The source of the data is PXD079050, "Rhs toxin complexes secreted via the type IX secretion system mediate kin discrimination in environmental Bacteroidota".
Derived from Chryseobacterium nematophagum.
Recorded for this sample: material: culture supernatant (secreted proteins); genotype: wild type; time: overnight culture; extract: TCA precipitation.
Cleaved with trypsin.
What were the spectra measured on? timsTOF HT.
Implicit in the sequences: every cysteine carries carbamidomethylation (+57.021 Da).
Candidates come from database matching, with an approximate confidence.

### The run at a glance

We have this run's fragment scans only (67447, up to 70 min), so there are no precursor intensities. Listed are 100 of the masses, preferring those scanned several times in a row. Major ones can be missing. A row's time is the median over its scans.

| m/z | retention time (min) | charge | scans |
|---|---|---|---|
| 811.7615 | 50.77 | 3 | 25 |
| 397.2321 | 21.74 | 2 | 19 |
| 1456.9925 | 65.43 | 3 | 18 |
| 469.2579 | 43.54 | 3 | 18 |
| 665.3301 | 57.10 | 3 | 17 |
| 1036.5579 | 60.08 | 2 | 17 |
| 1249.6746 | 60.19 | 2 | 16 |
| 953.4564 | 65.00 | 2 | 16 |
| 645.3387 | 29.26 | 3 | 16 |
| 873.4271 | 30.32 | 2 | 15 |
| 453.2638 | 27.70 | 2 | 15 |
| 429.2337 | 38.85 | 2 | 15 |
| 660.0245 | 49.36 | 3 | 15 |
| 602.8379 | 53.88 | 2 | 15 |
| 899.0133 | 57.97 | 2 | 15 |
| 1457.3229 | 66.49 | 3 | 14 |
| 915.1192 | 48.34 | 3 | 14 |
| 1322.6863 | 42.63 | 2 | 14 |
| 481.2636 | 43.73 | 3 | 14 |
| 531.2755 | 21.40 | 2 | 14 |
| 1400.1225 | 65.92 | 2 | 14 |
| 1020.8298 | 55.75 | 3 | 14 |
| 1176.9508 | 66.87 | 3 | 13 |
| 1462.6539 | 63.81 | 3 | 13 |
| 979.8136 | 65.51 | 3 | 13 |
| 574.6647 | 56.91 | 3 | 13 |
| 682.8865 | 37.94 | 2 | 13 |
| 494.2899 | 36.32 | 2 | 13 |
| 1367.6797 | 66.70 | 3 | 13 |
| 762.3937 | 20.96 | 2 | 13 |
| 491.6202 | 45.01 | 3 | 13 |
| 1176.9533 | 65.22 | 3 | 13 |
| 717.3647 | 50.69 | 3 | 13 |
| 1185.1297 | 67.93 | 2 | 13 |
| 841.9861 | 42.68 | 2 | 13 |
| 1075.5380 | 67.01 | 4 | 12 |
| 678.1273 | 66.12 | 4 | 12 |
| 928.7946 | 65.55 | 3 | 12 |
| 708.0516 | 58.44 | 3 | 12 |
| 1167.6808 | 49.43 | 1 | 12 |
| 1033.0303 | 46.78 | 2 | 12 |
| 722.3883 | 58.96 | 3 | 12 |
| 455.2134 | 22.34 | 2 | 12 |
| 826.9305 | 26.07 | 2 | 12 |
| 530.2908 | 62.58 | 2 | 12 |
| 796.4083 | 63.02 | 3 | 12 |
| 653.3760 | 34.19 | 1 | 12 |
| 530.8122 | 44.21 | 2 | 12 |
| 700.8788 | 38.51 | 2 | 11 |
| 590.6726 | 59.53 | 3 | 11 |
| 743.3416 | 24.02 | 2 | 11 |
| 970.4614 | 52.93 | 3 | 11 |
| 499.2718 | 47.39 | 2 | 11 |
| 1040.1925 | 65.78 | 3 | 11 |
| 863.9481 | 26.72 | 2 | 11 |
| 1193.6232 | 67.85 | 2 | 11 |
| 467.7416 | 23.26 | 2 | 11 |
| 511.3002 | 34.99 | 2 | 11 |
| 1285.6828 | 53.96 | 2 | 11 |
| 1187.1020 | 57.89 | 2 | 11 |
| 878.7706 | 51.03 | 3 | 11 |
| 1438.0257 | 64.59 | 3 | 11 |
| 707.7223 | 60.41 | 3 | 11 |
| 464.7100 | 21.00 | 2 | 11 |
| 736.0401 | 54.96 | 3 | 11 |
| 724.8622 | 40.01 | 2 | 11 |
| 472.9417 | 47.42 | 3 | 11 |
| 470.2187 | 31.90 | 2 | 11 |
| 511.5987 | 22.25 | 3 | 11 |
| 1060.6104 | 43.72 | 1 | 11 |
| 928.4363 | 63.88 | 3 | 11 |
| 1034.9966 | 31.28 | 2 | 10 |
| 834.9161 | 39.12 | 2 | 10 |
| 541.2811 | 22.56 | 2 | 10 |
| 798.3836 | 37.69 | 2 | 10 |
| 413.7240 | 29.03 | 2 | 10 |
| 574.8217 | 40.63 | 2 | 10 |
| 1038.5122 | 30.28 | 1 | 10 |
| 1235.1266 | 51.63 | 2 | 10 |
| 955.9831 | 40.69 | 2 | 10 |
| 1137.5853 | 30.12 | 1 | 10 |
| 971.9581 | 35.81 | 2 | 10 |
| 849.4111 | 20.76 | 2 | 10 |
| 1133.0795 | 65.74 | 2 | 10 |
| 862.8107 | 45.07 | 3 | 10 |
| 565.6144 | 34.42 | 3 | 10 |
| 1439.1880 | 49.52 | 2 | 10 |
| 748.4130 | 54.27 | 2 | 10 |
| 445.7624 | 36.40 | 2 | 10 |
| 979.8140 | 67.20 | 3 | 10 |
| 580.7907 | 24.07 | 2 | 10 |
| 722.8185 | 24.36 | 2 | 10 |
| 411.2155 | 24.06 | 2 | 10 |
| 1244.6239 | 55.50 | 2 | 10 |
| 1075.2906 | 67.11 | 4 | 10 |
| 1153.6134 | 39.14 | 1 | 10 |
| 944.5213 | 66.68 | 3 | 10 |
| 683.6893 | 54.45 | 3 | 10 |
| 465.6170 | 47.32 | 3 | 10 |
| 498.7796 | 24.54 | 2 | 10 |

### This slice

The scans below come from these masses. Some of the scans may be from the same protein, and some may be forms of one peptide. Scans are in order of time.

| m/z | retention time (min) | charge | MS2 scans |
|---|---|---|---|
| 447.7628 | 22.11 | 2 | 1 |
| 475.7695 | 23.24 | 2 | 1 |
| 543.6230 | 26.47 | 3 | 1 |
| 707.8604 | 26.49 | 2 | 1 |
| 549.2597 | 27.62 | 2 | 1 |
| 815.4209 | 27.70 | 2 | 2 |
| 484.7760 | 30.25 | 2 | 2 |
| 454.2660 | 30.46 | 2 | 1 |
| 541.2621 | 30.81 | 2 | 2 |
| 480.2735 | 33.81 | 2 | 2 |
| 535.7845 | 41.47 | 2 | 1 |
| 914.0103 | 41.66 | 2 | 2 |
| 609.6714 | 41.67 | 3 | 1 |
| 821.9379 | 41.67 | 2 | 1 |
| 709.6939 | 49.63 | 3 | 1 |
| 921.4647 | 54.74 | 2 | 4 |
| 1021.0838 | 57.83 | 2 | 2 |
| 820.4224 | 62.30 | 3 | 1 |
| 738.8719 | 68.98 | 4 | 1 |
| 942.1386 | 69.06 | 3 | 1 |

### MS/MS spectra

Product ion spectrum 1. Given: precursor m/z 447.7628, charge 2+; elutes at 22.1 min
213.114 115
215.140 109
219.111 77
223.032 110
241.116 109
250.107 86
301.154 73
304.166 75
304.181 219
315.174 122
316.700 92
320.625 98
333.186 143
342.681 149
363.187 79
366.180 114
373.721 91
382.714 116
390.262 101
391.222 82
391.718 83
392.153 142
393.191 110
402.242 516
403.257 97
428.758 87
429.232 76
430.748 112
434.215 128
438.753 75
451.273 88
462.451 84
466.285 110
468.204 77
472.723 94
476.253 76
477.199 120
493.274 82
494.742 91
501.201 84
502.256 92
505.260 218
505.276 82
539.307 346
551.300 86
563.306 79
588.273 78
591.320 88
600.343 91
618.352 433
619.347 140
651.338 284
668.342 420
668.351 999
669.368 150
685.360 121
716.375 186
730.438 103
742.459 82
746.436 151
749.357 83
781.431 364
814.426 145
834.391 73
Possible sequences: {"LLEHVAGR": "fairly confident, 95%"}
From: 7,8-dihydroneopterin aldolase (folB, A0A3M7L743)
Explained peaks:
366.18,int(EHV)
391.22,y7++
402.24,y4+
438.75,prec-H2O++
493.27,b4+
539.31,y5+
668.35,y6+
781.43,y7+

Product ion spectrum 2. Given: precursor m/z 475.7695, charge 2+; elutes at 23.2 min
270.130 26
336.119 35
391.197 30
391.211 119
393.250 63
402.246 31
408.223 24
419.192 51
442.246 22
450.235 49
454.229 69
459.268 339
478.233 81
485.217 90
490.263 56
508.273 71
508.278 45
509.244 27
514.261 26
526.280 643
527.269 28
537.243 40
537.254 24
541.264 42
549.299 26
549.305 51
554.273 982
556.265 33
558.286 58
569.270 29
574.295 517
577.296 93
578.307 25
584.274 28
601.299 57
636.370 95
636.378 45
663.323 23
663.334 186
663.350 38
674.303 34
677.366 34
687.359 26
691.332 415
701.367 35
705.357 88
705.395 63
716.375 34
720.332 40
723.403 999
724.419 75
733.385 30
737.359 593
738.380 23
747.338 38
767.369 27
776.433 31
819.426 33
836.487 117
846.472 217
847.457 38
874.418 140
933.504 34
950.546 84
Possible sequences: {"NISKDFVK": "confident, 99%"}
From: Glutamine--fructose-6-phosphate aminotransferase [isomerizing] (glmS, A0A3M7L8C3)
Explained peaks:
391.20,int(KDF)
393.25,y3+
478.23,int(SKDF)
490.26,y4-H2O+
508.28,y4+
541.26,b5-NH3+
558.29,b5+
636.37,y5+
677.37,a6+
705.36,b6+
705.40,y6-H2O+
723.40,y6+
836.49,y7+
Probably co-isolated: RYAYHYDGLNR [z=3] - b3+ 391.21, y3+ 402.25, y4+ 459.27, b4+ 554.27, y5+ 574.30, b5+ 691.33, y6+ 737.36, y7+ 874.42

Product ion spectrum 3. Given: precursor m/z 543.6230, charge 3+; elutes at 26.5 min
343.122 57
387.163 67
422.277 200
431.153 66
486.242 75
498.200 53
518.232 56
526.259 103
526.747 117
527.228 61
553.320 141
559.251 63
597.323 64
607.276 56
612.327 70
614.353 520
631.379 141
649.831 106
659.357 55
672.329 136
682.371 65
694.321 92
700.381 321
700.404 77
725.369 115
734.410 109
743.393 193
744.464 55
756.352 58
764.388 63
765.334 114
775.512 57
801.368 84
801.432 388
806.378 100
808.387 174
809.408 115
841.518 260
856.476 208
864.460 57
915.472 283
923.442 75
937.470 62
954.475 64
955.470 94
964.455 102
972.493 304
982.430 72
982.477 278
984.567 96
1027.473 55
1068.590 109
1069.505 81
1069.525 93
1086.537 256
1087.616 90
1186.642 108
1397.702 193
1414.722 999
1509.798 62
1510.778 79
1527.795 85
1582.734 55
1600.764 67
Possible sequences: {"TINDNSKIEPEIQK": "fairly confident, 90%"}
From: Glutamine--fructose-6-phosphate aminotransferase [isomerizing] (glmS, A0A3M7L8C3)
Explained peaks:
431.15,int(NDNS)
597.32,y5-NH3+
614.35,y5+
725.37,y6-H2O+
743.39,y6+
756.35,b7-NH3+
856.48,y7+
984.57,y8+
1397.70,y12-NH3+
1414.72,y12+
1509.80,y13-H2O+
1510.78,y13-NH3+
1527.80,y13+
Probably co-isolated: NGNTFMFKK [z=2] - b4+ 387.16, y3+ 422.28, y4+ 553.32, y5+ 700.38, y6+ 801.43, y7+ 915.47, y8+ 972.49

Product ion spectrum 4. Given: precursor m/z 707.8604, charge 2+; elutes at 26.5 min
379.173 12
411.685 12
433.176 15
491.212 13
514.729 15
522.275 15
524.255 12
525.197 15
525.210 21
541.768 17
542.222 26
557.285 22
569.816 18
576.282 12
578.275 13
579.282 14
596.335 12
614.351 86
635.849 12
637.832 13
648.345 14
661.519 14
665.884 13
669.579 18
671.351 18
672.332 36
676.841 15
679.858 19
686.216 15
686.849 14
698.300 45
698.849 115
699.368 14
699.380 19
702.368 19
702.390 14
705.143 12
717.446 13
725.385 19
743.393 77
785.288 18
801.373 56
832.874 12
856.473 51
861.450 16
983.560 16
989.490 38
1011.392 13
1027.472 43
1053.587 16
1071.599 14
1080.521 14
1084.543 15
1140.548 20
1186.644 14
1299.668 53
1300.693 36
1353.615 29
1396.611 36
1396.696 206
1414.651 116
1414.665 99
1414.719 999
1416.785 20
Compared with scan 3, this peptide measures about 214.14 Da lighter. Shared peaks include scan 3's y5+, y6+ and y7+.
Possible sequences: {"NDNSKIEPEIQK": "confident, 99%"}
From: Glutamine--fructose-6-phosphate aminotransferase [isomerizing] (glmS, A0A3M7L8C3)
Explained peaks:
542.22,b5-NH3+
596.34,y5-H2O+
614.35,y5+
672.33,b6+
698.85,prec-H2O++
725.39,y6-H2O+
743.39,y6+
801.37,b7+
856.47,y7+
1027.47,b9+
1053.59,y9-H2O+
1071.60,y9+
1140.55,b10+
1300.69,y11+
1414.72,prec+

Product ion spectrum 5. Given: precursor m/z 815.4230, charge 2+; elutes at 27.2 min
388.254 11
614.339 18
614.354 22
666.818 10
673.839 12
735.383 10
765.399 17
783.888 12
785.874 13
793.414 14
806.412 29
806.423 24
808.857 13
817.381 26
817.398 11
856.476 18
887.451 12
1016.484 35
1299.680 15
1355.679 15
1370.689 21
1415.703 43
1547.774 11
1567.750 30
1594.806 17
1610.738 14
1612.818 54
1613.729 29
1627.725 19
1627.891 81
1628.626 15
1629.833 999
Against scan 3, the neutral mass is about 0.98 Da heavier. Shared peaks include that scan's y5+ and y7+. Shifted by that mass: that scan's y12+ to 1415.70.
Possible sequences: {"TIN(+0.98)DNSKIEPEIQK": "tentative, 60%", "TINDN(+0.98)SKIEPEIQK": "doubtful, 25%", "something unlisted": "doubtful, 15%"}
The peaks do not settle the modification site.
From: Glutamine--fructose-6-phosphate aminotransferase [isomerizing] (glmS, A0A3M7L8C3)
Explained peaks, taking the likeliest candidate:
388.25,y3+
614.35,y5+
806.41,prec-H2O++
856.48,y7+
887.45,b8+
1016.48,b9+
1355.68,b12+
1415.70,y12+
1629.83,prec+

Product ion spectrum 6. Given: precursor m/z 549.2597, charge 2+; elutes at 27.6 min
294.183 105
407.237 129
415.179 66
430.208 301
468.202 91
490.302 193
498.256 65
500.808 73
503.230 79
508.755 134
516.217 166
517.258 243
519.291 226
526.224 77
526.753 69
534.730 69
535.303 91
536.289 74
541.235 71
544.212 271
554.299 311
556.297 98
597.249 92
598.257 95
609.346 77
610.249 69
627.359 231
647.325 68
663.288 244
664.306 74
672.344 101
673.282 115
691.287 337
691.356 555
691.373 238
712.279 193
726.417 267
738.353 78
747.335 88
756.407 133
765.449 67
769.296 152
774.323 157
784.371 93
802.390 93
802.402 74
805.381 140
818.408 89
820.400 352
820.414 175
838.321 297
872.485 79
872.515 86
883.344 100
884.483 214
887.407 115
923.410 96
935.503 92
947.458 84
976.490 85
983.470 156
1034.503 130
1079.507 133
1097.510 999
Possible sequences: {"GGYEHFM(+15.99)LK": "confident, 99%"}
From: Glutamine--fructose-6-phosphate aminotransferase [isomerizing] (glmS, A0A3M7L8C3)
Explained peaks:
407.24,y3+
490.30,y4-CH4SO+
516.22,a5+
517.26,prec-CH4SO++
536.29,y4-H2O+
544.21,b5+
554.30,y4+
627.36,y5-CH4SO+
663.29,a6+
673.28,b6-H2O+
691.29,b6+
691.36,y5+
756.41,y6-CH4SO+
774.32,b7-CH4SO+
802.39,y6-H2O+
820.40,y6+
838.32,b7+
887.41,b8-CH4SO+
976.49,y8-CH4SO+
983.47,y7+
1097.51,prec+

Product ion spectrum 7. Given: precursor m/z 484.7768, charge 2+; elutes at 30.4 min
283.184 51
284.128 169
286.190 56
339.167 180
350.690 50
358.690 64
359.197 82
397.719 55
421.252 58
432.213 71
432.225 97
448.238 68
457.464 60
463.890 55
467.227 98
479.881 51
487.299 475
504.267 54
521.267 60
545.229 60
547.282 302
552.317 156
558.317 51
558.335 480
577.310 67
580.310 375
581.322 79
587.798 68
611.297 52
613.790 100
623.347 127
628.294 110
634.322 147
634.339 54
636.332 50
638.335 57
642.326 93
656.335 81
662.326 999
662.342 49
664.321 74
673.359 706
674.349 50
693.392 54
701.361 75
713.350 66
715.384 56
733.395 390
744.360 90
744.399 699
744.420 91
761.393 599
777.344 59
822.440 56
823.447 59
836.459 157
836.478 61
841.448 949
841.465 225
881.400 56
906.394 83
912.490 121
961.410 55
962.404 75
Possible sequences: {"(-17.03)-QINQLIEK": "fairly confident, 90%"}
From: T9SS C-terminal target domain-containing protein (D1632_02295, A0A3M7LDK1)
Explained peaks:
339.17,b3+
467.23,b4+
552.32,a5+
580.31,b5+
693.39,b6+
744.42,y6+
822.44,b7+
823.45,b7+ isotope
Probably co-isolated: VRYENVFNAPADAPSKR [z=4] - y4+ 487.30, y5+ 558.34, b5+ 662.33, y6+ 673.36, y7+ 744.40, b6+ 761.39, y8+ 841.45, y9+ 912.49

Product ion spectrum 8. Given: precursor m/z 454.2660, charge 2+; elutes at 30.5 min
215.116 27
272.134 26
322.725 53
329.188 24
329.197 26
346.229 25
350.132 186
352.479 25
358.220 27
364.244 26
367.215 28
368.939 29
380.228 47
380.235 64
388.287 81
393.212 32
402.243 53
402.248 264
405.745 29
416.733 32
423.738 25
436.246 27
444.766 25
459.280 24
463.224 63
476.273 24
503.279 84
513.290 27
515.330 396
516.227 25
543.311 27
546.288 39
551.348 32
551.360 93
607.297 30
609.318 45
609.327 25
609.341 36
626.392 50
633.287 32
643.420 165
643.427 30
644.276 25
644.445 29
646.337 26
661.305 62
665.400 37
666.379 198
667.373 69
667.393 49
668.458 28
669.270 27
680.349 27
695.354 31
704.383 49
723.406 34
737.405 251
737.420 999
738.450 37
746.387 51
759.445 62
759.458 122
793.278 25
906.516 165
Possible sequences: {"GIADYLKK": "fairly confident, 90%"}
From: Phenylacetate-CoA oxygenase (D1632_04555, A0A3M7LFX2)
Explained peaks:
350.13,int(ADY)
388.29,y3+
551.36,y4+
666.38,y5+
737.42,y6+

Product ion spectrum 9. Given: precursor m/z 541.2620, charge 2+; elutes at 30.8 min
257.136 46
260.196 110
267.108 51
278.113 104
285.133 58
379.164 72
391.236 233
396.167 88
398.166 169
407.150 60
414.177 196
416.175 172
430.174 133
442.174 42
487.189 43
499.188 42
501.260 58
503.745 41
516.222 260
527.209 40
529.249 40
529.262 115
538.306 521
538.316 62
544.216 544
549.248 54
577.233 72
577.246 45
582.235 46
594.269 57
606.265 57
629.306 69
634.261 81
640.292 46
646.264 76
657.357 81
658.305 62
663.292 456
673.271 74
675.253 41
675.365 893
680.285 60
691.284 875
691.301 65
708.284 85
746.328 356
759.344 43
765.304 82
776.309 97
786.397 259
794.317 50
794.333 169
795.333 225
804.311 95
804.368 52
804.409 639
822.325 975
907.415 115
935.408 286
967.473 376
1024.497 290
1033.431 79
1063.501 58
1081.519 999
Relative to scan 6, this peptide measures about 16.00 Da lighter. The peaks in common include scan 6's b5+ and b6+. Moved by the same mass: scan 6's b7+ to 822.33, y3+ to 391.24, y4+ to 538.31, y5+ to 675.37, y6+ to 804.41.
Possible sequences: {"GGYEHFMLK": "confident, 99%"}
From: Glutamine--fructose-6-phosphate aminotransferase [isomerizing] (glmS, A0A3M7L8C3)
Explained peaks:
260.20,y2+
267.11,int(EH)
278.11,b3+
285.13,int(HF)
391.24,y3+
396.17,int(EHF-H2O)
414.18,int(EHF)
416.18,int(HFM)
430.17,int(YEH)
503.75,y8-H2O++
516.22,a5+
529.26,int(HFML)
538.31,y4+
544.22,b5+
663.29,a6+
673.27,b6-H2O+
675.37,y5+
691.28,b6+
786.40,y6-H2O+
794.33,a7+
804.31,b7-H2O+
804.41,y6+
822.33,b7+
907.42,a8+
935.41,b8+
967.47,y7+
1024.50,y8+
1081.52,prec+

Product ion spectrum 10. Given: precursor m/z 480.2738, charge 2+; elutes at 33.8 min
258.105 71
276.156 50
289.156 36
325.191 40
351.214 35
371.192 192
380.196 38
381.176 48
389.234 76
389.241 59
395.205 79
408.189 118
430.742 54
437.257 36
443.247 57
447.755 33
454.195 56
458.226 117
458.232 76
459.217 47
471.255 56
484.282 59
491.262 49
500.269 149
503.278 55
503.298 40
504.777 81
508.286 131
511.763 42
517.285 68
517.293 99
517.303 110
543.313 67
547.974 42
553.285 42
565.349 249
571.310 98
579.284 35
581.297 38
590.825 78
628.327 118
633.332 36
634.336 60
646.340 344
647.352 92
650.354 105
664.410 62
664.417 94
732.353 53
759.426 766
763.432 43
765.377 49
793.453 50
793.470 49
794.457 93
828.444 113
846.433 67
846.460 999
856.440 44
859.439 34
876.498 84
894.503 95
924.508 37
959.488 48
Possible sequences: {"LSLEQIEK": "confident, 99%"}
From: Glutamine--fructose-6-phosphate aminotransferase [isomerizing] (glmS, A0A3M7L8C3)
Explained peaks:
276.16,y2+
371.19,int(LEQ)
389.24,y3+
443.25,b4+
458.23,int(SLEQ)
500.27,y4-NH3+
517.29,y4+
543.31,a5+
571.31,b5+
628.33,y5-H2O+
646.34,y5+
759.43,y6+
828.44,y7-H2O+
846.46,y7+
Probably co-isolated: KEHLVEATNTEVKVYR [z=4] - b3+ 395.21, b4+ 508.29, y4+ 565.35, y5+ 664.42, y6+ 793.45, y7+ 894.50

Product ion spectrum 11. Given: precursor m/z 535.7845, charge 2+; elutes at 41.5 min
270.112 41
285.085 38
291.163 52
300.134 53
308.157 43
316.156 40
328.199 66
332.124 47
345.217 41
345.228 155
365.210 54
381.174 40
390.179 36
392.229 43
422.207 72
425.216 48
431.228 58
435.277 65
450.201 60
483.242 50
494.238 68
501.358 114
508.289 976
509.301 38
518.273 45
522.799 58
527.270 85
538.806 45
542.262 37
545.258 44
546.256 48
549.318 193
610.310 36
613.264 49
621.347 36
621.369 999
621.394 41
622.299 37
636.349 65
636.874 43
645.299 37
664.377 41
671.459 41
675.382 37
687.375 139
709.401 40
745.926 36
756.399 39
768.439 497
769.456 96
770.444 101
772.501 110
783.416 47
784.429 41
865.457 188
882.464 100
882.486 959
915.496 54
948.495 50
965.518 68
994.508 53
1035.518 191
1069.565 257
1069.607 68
Possible sequences: {"STNFLYLGR": "confident, 99%"}
From: Glutamine--fructose-6-phosphate aminotransferase [isomerizing] (glmS, A0A3M7L8C3)
Explained peaks:
328.20,y3-NH3+
345.23,y3+
422.21,a4+
450.20,b4+
508.29,y4+
527.27,prec-NH3++
546.26,b5-NH3+
621.37,y5+
768.44,y6+
865.46,y7-NH3+
882.49,y7+
965.52,y8-H2O+

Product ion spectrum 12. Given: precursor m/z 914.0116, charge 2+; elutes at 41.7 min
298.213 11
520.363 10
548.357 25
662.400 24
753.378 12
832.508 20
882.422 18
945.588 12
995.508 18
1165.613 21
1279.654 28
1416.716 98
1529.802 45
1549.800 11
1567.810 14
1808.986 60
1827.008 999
Possible sequences: {"IAIIHNGIIENYDTIK": "confident, 99%"}
From: Glutamine--fructose-6-phosphate aminotransferase [isomerizing] (glmS, A0A3M7L8C3)
Explained peaks:
298.21,b3+
520.36,a5+
548.36,b5+
662.40,b6+
753.38,y6+
832.51,b8+
882.42,y7+
945.59,b9+
995.51,y8+
1165.61,y10+
1279.65,y11+
1416.72,y12+
1529.80,y13+
1549.80,b14-H2O+
1567.81,b14+
1827.01,prec+

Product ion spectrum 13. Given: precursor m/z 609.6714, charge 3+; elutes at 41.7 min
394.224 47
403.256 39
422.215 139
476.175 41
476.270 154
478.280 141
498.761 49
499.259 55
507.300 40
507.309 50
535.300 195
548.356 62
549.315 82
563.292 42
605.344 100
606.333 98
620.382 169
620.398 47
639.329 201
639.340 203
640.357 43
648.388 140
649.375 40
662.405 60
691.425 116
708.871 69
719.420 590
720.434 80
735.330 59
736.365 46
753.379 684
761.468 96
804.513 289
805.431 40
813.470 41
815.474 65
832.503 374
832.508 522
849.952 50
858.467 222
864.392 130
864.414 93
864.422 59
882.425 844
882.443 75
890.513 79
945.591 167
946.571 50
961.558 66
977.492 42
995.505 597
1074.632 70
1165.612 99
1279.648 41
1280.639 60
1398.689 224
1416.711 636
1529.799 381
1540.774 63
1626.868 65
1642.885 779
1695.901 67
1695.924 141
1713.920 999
The same neutral mass as scan 12, in a different charge state and at about the same time. Recurring here: that scan's b9+, y6+, y7+, y8+, y10+, y11+, y12+ and y13+.
Possible sequences: {"IAIIHNGIIENYDTIK": "confident, 99%"}
From: Glutamine--fructose-6-phosphate aminotransferase [isomerizing] (glmS, A0A3M7L8C3)
Explained peaks:
422.22,int(IHNG)
476.27,y4+
478.28,int(IIHN)
548.36,b5+
639.34,y5+
662.41,b6+
691.43,a7+
719.42,b7+
753.38,y6+
804.51,a8+
815.47,b8-NH3+
832.50,b8+
864.41,y7-H2O+
882.43,y7+
945.59,b9+
977.49,y8-H2O+
995.51,y8+
1074.63,b10+
1165.61,y10+
1279.65,y11+
1398.69,y12-H2O+
1416.71,y12+
1529.80,y13+
1642.89,y14+
1695.90,y15-H2O+
1713.92,y15+

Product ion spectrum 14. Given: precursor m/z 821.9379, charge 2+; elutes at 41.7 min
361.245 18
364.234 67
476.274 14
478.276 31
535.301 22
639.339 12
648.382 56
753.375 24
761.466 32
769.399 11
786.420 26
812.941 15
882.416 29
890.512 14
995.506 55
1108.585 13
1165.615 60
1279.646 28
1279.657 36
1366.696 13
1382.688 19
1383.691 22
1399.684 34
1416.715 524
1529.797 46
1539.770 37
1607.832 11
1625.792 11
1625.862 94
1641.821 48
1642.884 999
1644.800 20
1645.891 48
Compared with scan 13, the neutral mass is about 184.13 Da lighter. Recurring here: scan 13's y5+, y6+, y7+, y8+, y10+, y11+, y12+ and y13+. Moved by the same mass: that scan's b5+ to 364.23 (b3+ here), b6+ to 478.28 (b4+ here), b7+ to 535.30 (b5+ here), b8+ to 648.38 (b6+ here), b9+ to 761.47 (b7+ here).
Possible sequences: {"IIHNGIIENYDTIK": "confident, 99%"}
From: Glutamine--fructose-6-phosphate aminotransferase [isomerizing] (glmS, A0A3M7L8C3)
Explained peaks:
361.25,y3+
364.23,b3+
476.27,y4+
478.28,b4+
535.30,b5+
639.34,y5+
648.38,b6+
753.38,y6+
761.47,b7+
812.94,prec-H2O++
882.42,y7+
890.51,b8+
995.51,y8+
1108.59,y9+
1165.62,y10+
1279.66,y11+
1383.69,b12+
1399.68,y12-NH3+
1416.72,y12+
1529.80,y13+
1642.88,prec+

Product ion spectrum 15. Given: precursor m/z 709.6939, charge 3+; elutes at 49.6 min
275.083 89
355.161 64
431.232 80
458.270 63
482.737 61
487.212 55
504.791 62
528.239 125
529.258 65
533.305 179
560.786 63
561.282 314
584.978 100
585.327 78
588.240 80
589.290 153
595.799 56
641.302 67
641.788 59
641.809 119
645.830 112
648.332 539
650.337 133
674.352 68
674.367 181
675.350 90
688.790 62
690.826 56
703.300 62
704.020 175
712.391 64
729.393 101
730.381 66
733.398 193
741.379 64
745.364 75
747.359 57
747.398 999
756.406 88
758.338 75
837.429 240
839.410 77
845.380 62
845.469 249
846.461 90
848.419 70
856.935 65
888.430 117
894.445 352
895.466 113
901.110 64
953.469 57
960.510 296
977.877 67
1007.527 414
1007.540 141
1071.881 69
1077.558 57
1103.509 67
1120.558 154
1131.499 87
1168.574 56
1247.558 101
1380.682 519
Possible sequences: {"ERGAFIYGICNVVDSSIAR": "confident, 99%"}
From: Glutamine--fructose-6-phosphate aminotransferase [isomerizing] (glmS, A0A3M7L8C3)
Explained peaks:
275.08,int(CN)
533.31,y5+
561.28,b5+
641.30,b11++
645.83,y12++
648.33,y6+
674.37,b6+
704.02,prec-NH3+++
729.39,y7-H2O+
730.38,y7-NH3+
747.40,y7+
837.43,b7+
846.46,y8+
848.42,y15-H2O++
894.45,b8+
960.51,y9+
1007.53,b9+
1103.51,y10-NH3+
1120.56,y10+
1380.68,b12+

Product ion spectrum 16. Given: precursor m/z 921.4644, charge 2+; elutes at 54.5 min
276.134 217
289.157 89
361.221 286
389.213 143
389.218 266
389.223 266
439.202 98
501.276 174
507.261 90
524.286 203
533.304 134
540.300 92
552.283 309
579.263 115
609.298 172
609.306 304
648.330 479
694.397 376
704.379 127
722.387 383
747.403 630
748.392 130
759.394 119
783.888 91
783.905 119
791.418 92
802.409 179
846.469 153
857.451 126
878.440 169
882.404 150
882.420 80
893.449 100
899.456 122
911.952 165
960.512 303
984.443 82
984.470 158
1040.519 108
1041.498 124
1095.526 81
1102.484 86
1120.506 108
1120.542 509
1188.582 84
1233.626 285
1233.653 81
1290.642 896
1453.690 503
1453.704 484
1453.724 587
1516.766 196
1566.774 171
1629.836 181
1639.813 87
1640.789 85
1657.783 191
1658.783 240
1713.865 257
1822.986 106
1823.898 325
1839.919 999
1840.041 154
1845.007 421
Compared with scan 15, this peptide measures about 285.15 Da lighter. Shared peaks include that scan's y5+, y6+, y7+, y8+, y9+ and y10+. Shifted by that mass: that scan's b5+ to 276.13 (b3+ here), b6+ to 389.22 (b4+ here), b7+ to 552.28 (b5+ here), b8+ to 609.31 (b6+ here), b9+ to 722.39 (b7+ here).
Possible sequences: {"GAFIYGICNVVDSSIAR": "confident, 99%"}
From: Glutamine--fructose-6-phosphate aminotransferase [isomerizing] (glmS, A0A3M7L8C3)
Explained peaks:
276.13,b3+
361.22,a4+
389.22,b4+
524.29,a5+
533.30,y5+
552.28,b5+
609.31,b6+
648.33,y6+
694.40,a7+
704.38,b7-H2O+
722.39,b7+
747.40,y7+
783.91,y14++
846.47,y8+
882.42,b8+
960.51,y9+
1095.53,b10+
1120.54,y10+
1233.63,y11+
1290.64,y12+
1453.70,y13+
1566.77,y14+
1713.87,y15+

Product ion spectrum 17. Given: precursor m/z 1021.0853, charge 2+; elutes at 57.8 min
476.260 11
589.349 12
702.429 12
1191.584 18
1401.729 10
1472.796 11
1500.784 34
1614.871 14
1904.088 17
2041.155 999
Possible sequences: {"HGPIALIDENMPIVIIAPK": "fairly confident, 90%"}
From: Glutamine--fructose-6-phosphate aminotransferase [isomerizing] (glmS, A0A3M7L8C3)
Explained peaks:
476.26,b5+
589.35,b6+
702.43,b7+
1191.58,b11+
1401.73,b13+
1472.80,a14+
1500.78,b14+
1904.09,y18+
2041.16,prec+

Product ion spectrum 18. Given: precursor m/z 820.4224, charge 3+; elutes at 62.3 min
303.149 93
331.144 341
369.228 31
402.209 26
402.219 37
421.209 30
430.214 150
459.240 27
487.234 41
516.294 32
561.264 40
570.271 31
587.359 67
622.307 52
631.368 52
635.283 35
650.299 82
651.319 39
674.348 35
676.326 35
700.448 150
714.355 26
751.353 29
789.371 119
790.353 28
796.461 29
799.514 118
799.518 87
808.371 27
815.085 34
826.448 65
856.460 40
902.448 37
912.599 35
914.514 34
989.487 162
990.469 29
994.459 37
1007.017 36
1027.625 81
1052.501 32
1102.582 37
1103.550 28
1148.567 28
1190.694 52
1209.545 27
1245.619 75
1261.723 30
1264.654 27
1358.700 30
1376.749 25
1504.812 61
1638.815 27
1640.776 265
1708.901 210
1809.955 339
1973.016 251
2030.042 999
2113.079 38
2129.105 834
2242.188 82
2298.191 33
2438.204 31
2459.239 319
Possible sequences: {"CGIVGYTGFQDAYDIVINGLKR": "confident, 99%"}
From: Glutamine--fructose-6-phosphate aminotransferase [isomerizing] (glmS, A0A3M7L8C3)
Explained peaks:
303.15,a3+
331.14,b3+
402.22,a4+
421.21,int(VGYT)
430.21,b4+
459.24,a5+
487.23,b5+
587.36,y5+
622.31,a6+
631.37,y11++
650.30,b6+
700.45,y6+
751.35,b7+
790.35,b8-H2O+
799.51,y7+
808.37,b8+
826.45,y14++
912.60,y8+
1007.02,y18-NH3++
1027.63,y9+
1190.69,y10+
1261.72,y11+
1376.75,y12+
1504.81,y13+
1708.90,y15+
1809.96,y16+
1973.02,y17+
2030.04,y18+
2129.11,y19+
2242.19,y20+
2459.24,prec+
Probably co-isolated: LNVNELINGNYLISLDLDNGQK [z=3] - y5+ 561.26, y6+ 674.35, y7+ 789.37, b7+ 796.46, y9+ 989.49, y10+ 1102.58

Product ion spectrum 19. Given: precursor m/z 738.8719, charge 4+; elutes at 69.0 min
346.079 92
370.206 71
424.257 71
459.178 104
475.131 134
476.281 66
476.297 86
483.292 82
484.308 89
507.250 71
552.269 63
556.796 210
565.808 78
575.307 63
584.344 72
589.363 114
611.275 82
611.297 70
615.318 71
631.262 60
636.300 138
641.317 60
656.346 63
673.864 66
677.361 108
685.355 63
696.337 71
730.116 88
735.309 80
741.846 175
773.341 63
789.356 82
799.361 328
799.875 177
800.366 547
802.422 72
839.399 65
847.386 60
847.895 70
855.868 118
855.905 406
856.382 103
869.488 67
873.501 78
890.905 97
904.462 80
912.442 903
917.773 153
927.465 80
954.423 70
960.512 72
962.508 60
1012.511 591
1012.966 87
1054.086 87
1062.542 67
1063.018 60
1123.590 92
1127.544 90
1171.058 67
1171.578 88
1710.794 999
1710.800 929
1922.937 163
Possible sequences: {"AIANIESMVTVIIDDDEYSFHLNSKK": "confident, 99%"}
From: Phenylacetate-CoA oxygenase (D1632_04555, A0A3M7LFX2)
Explained peaks:
370.21,b4+
475.13,int(DDDE)
476.28,y4+
483.29,b5+
589.36,y5+
741.85,y12++
799.36,y13++
847.39,y14-NH3++
847.90,y14-NH3++ isotope
855.91,y14++
873.50,y7+
912.44,y15++
960.51,y8+
1012.51,y17++
1123.59,y9+
1127.54,y19++
1171.06,y20++
1710.79,y14+
1922.94,y16+

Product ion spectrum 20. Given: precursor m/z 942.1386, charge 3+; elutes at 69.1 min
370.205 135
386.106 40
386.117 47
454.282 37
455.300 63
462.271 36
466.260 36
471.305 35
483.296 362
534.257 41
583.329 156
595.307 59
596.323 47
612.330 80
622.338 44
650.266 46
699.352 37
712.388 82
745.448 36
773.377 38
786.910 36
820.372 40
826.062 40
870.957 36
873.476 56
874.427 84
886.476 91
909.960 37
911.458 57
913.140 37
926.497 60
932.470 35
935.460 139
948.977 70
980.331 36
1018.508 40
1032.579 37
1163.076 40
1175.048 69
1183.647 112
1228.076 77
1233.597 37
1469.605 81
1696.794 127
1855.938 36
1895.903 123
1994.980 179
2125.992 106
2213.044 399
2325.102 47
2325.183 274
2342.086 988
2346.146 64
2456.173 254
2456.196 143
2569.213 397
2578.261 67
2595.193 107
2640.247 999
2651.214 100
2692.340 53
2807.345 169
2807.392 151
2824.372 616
Possible sequences: {"AIANIESMVTVIIDDDEYSFHLNSK": "fairly confident, 90%"}
From: Phenylacetate-CoA oxygenase (D1632_04555, A0A3M7LFX2)
Explained peaks:
370.21,b4+
455.30,a5+
466.26,b5-NH3+
483.30,b5+
595.31,b6-NH3+
612.33,b6+
911.46,b9-H2O+
1228.08,y21++
1469.61,y12+
1895.90,y16+
1994.98,y17+
2125.99,y18+
2213.04,y19+
2325.10,y20-NH3+
2342.09,y20+
2569.21,y22+
2640.25,y23+
2824.37,prec+

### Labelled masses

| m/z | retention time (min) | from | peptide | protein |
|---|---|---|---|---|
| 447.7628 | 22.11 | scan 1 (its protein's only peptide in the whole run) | LLEHVAGR | folB (rests on one peptide) |
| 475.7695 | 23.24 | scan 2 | NISKDFVK | glmS |
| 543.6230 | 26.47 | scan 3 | TINDNSKIEPEIQK | glmS |
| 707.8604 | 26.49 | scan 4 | NDNSKIEPEIQK | glmS |
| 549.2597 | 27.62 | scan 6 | GGYEHFM(+15.99)LK | glmS |
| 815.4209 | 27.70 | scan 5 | TIN(+0.98)DNSKIEPEIQK (site uncertain) | glmS |
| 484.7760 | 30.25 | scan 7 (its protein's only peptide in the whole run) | (-17.03)-QINQLIEK | T9SS C-terminal target domain-containing protein (A0A3M7LDK1) (rests on one peptide) |
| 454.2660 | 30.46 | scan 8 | GIADYLKK | Phenylacetate-CoA oxygenase (A0A3M7LFX2) |
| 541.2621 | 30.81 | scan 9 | GGYEHFMLK | glmS |
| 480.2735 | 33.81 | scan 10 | LSLEQIEK | glmS |
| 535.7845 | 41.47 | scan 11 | STNFLYLGR | glmS |
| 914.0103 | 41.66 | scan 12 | IAIIHNGIIENYDTIK | glmS |
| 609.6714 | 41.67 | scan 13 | IAIIHNGIIENYDTIK | glmS |
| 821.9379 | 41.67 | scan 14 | IIHNGIIENYDTIK | glmS |
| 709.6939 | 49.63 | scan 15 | ERGAFIYGICNVVDSSIAR | glmS |
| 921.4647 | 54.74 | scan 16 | GAFIYGICNVVDSSIAR | glmS |
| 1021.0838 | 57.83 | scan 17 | HGPIALIDENMPIVIIAPK | glmS |
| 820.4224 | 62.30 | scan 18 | CGIVGYTGFQDAYDIVINGLKR | glmS |
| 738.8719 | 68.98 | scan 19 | AIANIESMVTVIIDDDEYSFHLNSKK | Phenylacetate-CoA oxygenase (A0A3M7LFX2) |
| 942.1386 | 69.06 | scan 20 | AIANIESMVTVIIDDDEYSFHLNSK | Phenylacetate-CoA oxygenase (A0A3M7LFX2) |

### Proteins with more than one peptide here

- Scans 2, 3, 4, 5, 6, 9, 10, 11, 12, 13, 14, 15, 16, 17 and 18: 12 peptides of Glutamine--fructose-6-phosphate aminotransferase [isomerizing] (glmS, A0A3M7L8C3). These scans cover residues 2-23, 96-111, 229-242, 245-261, 372-390, 465-481 and 513-531 of its 617 residues.
- Scans 8, 19 and 20: 3 peptides of Phenylacetate-CoA oxygenase (D1632_04555, A0A3M7LFX2). These scans cover residues 227-234 and 265-290 of its 361 residues.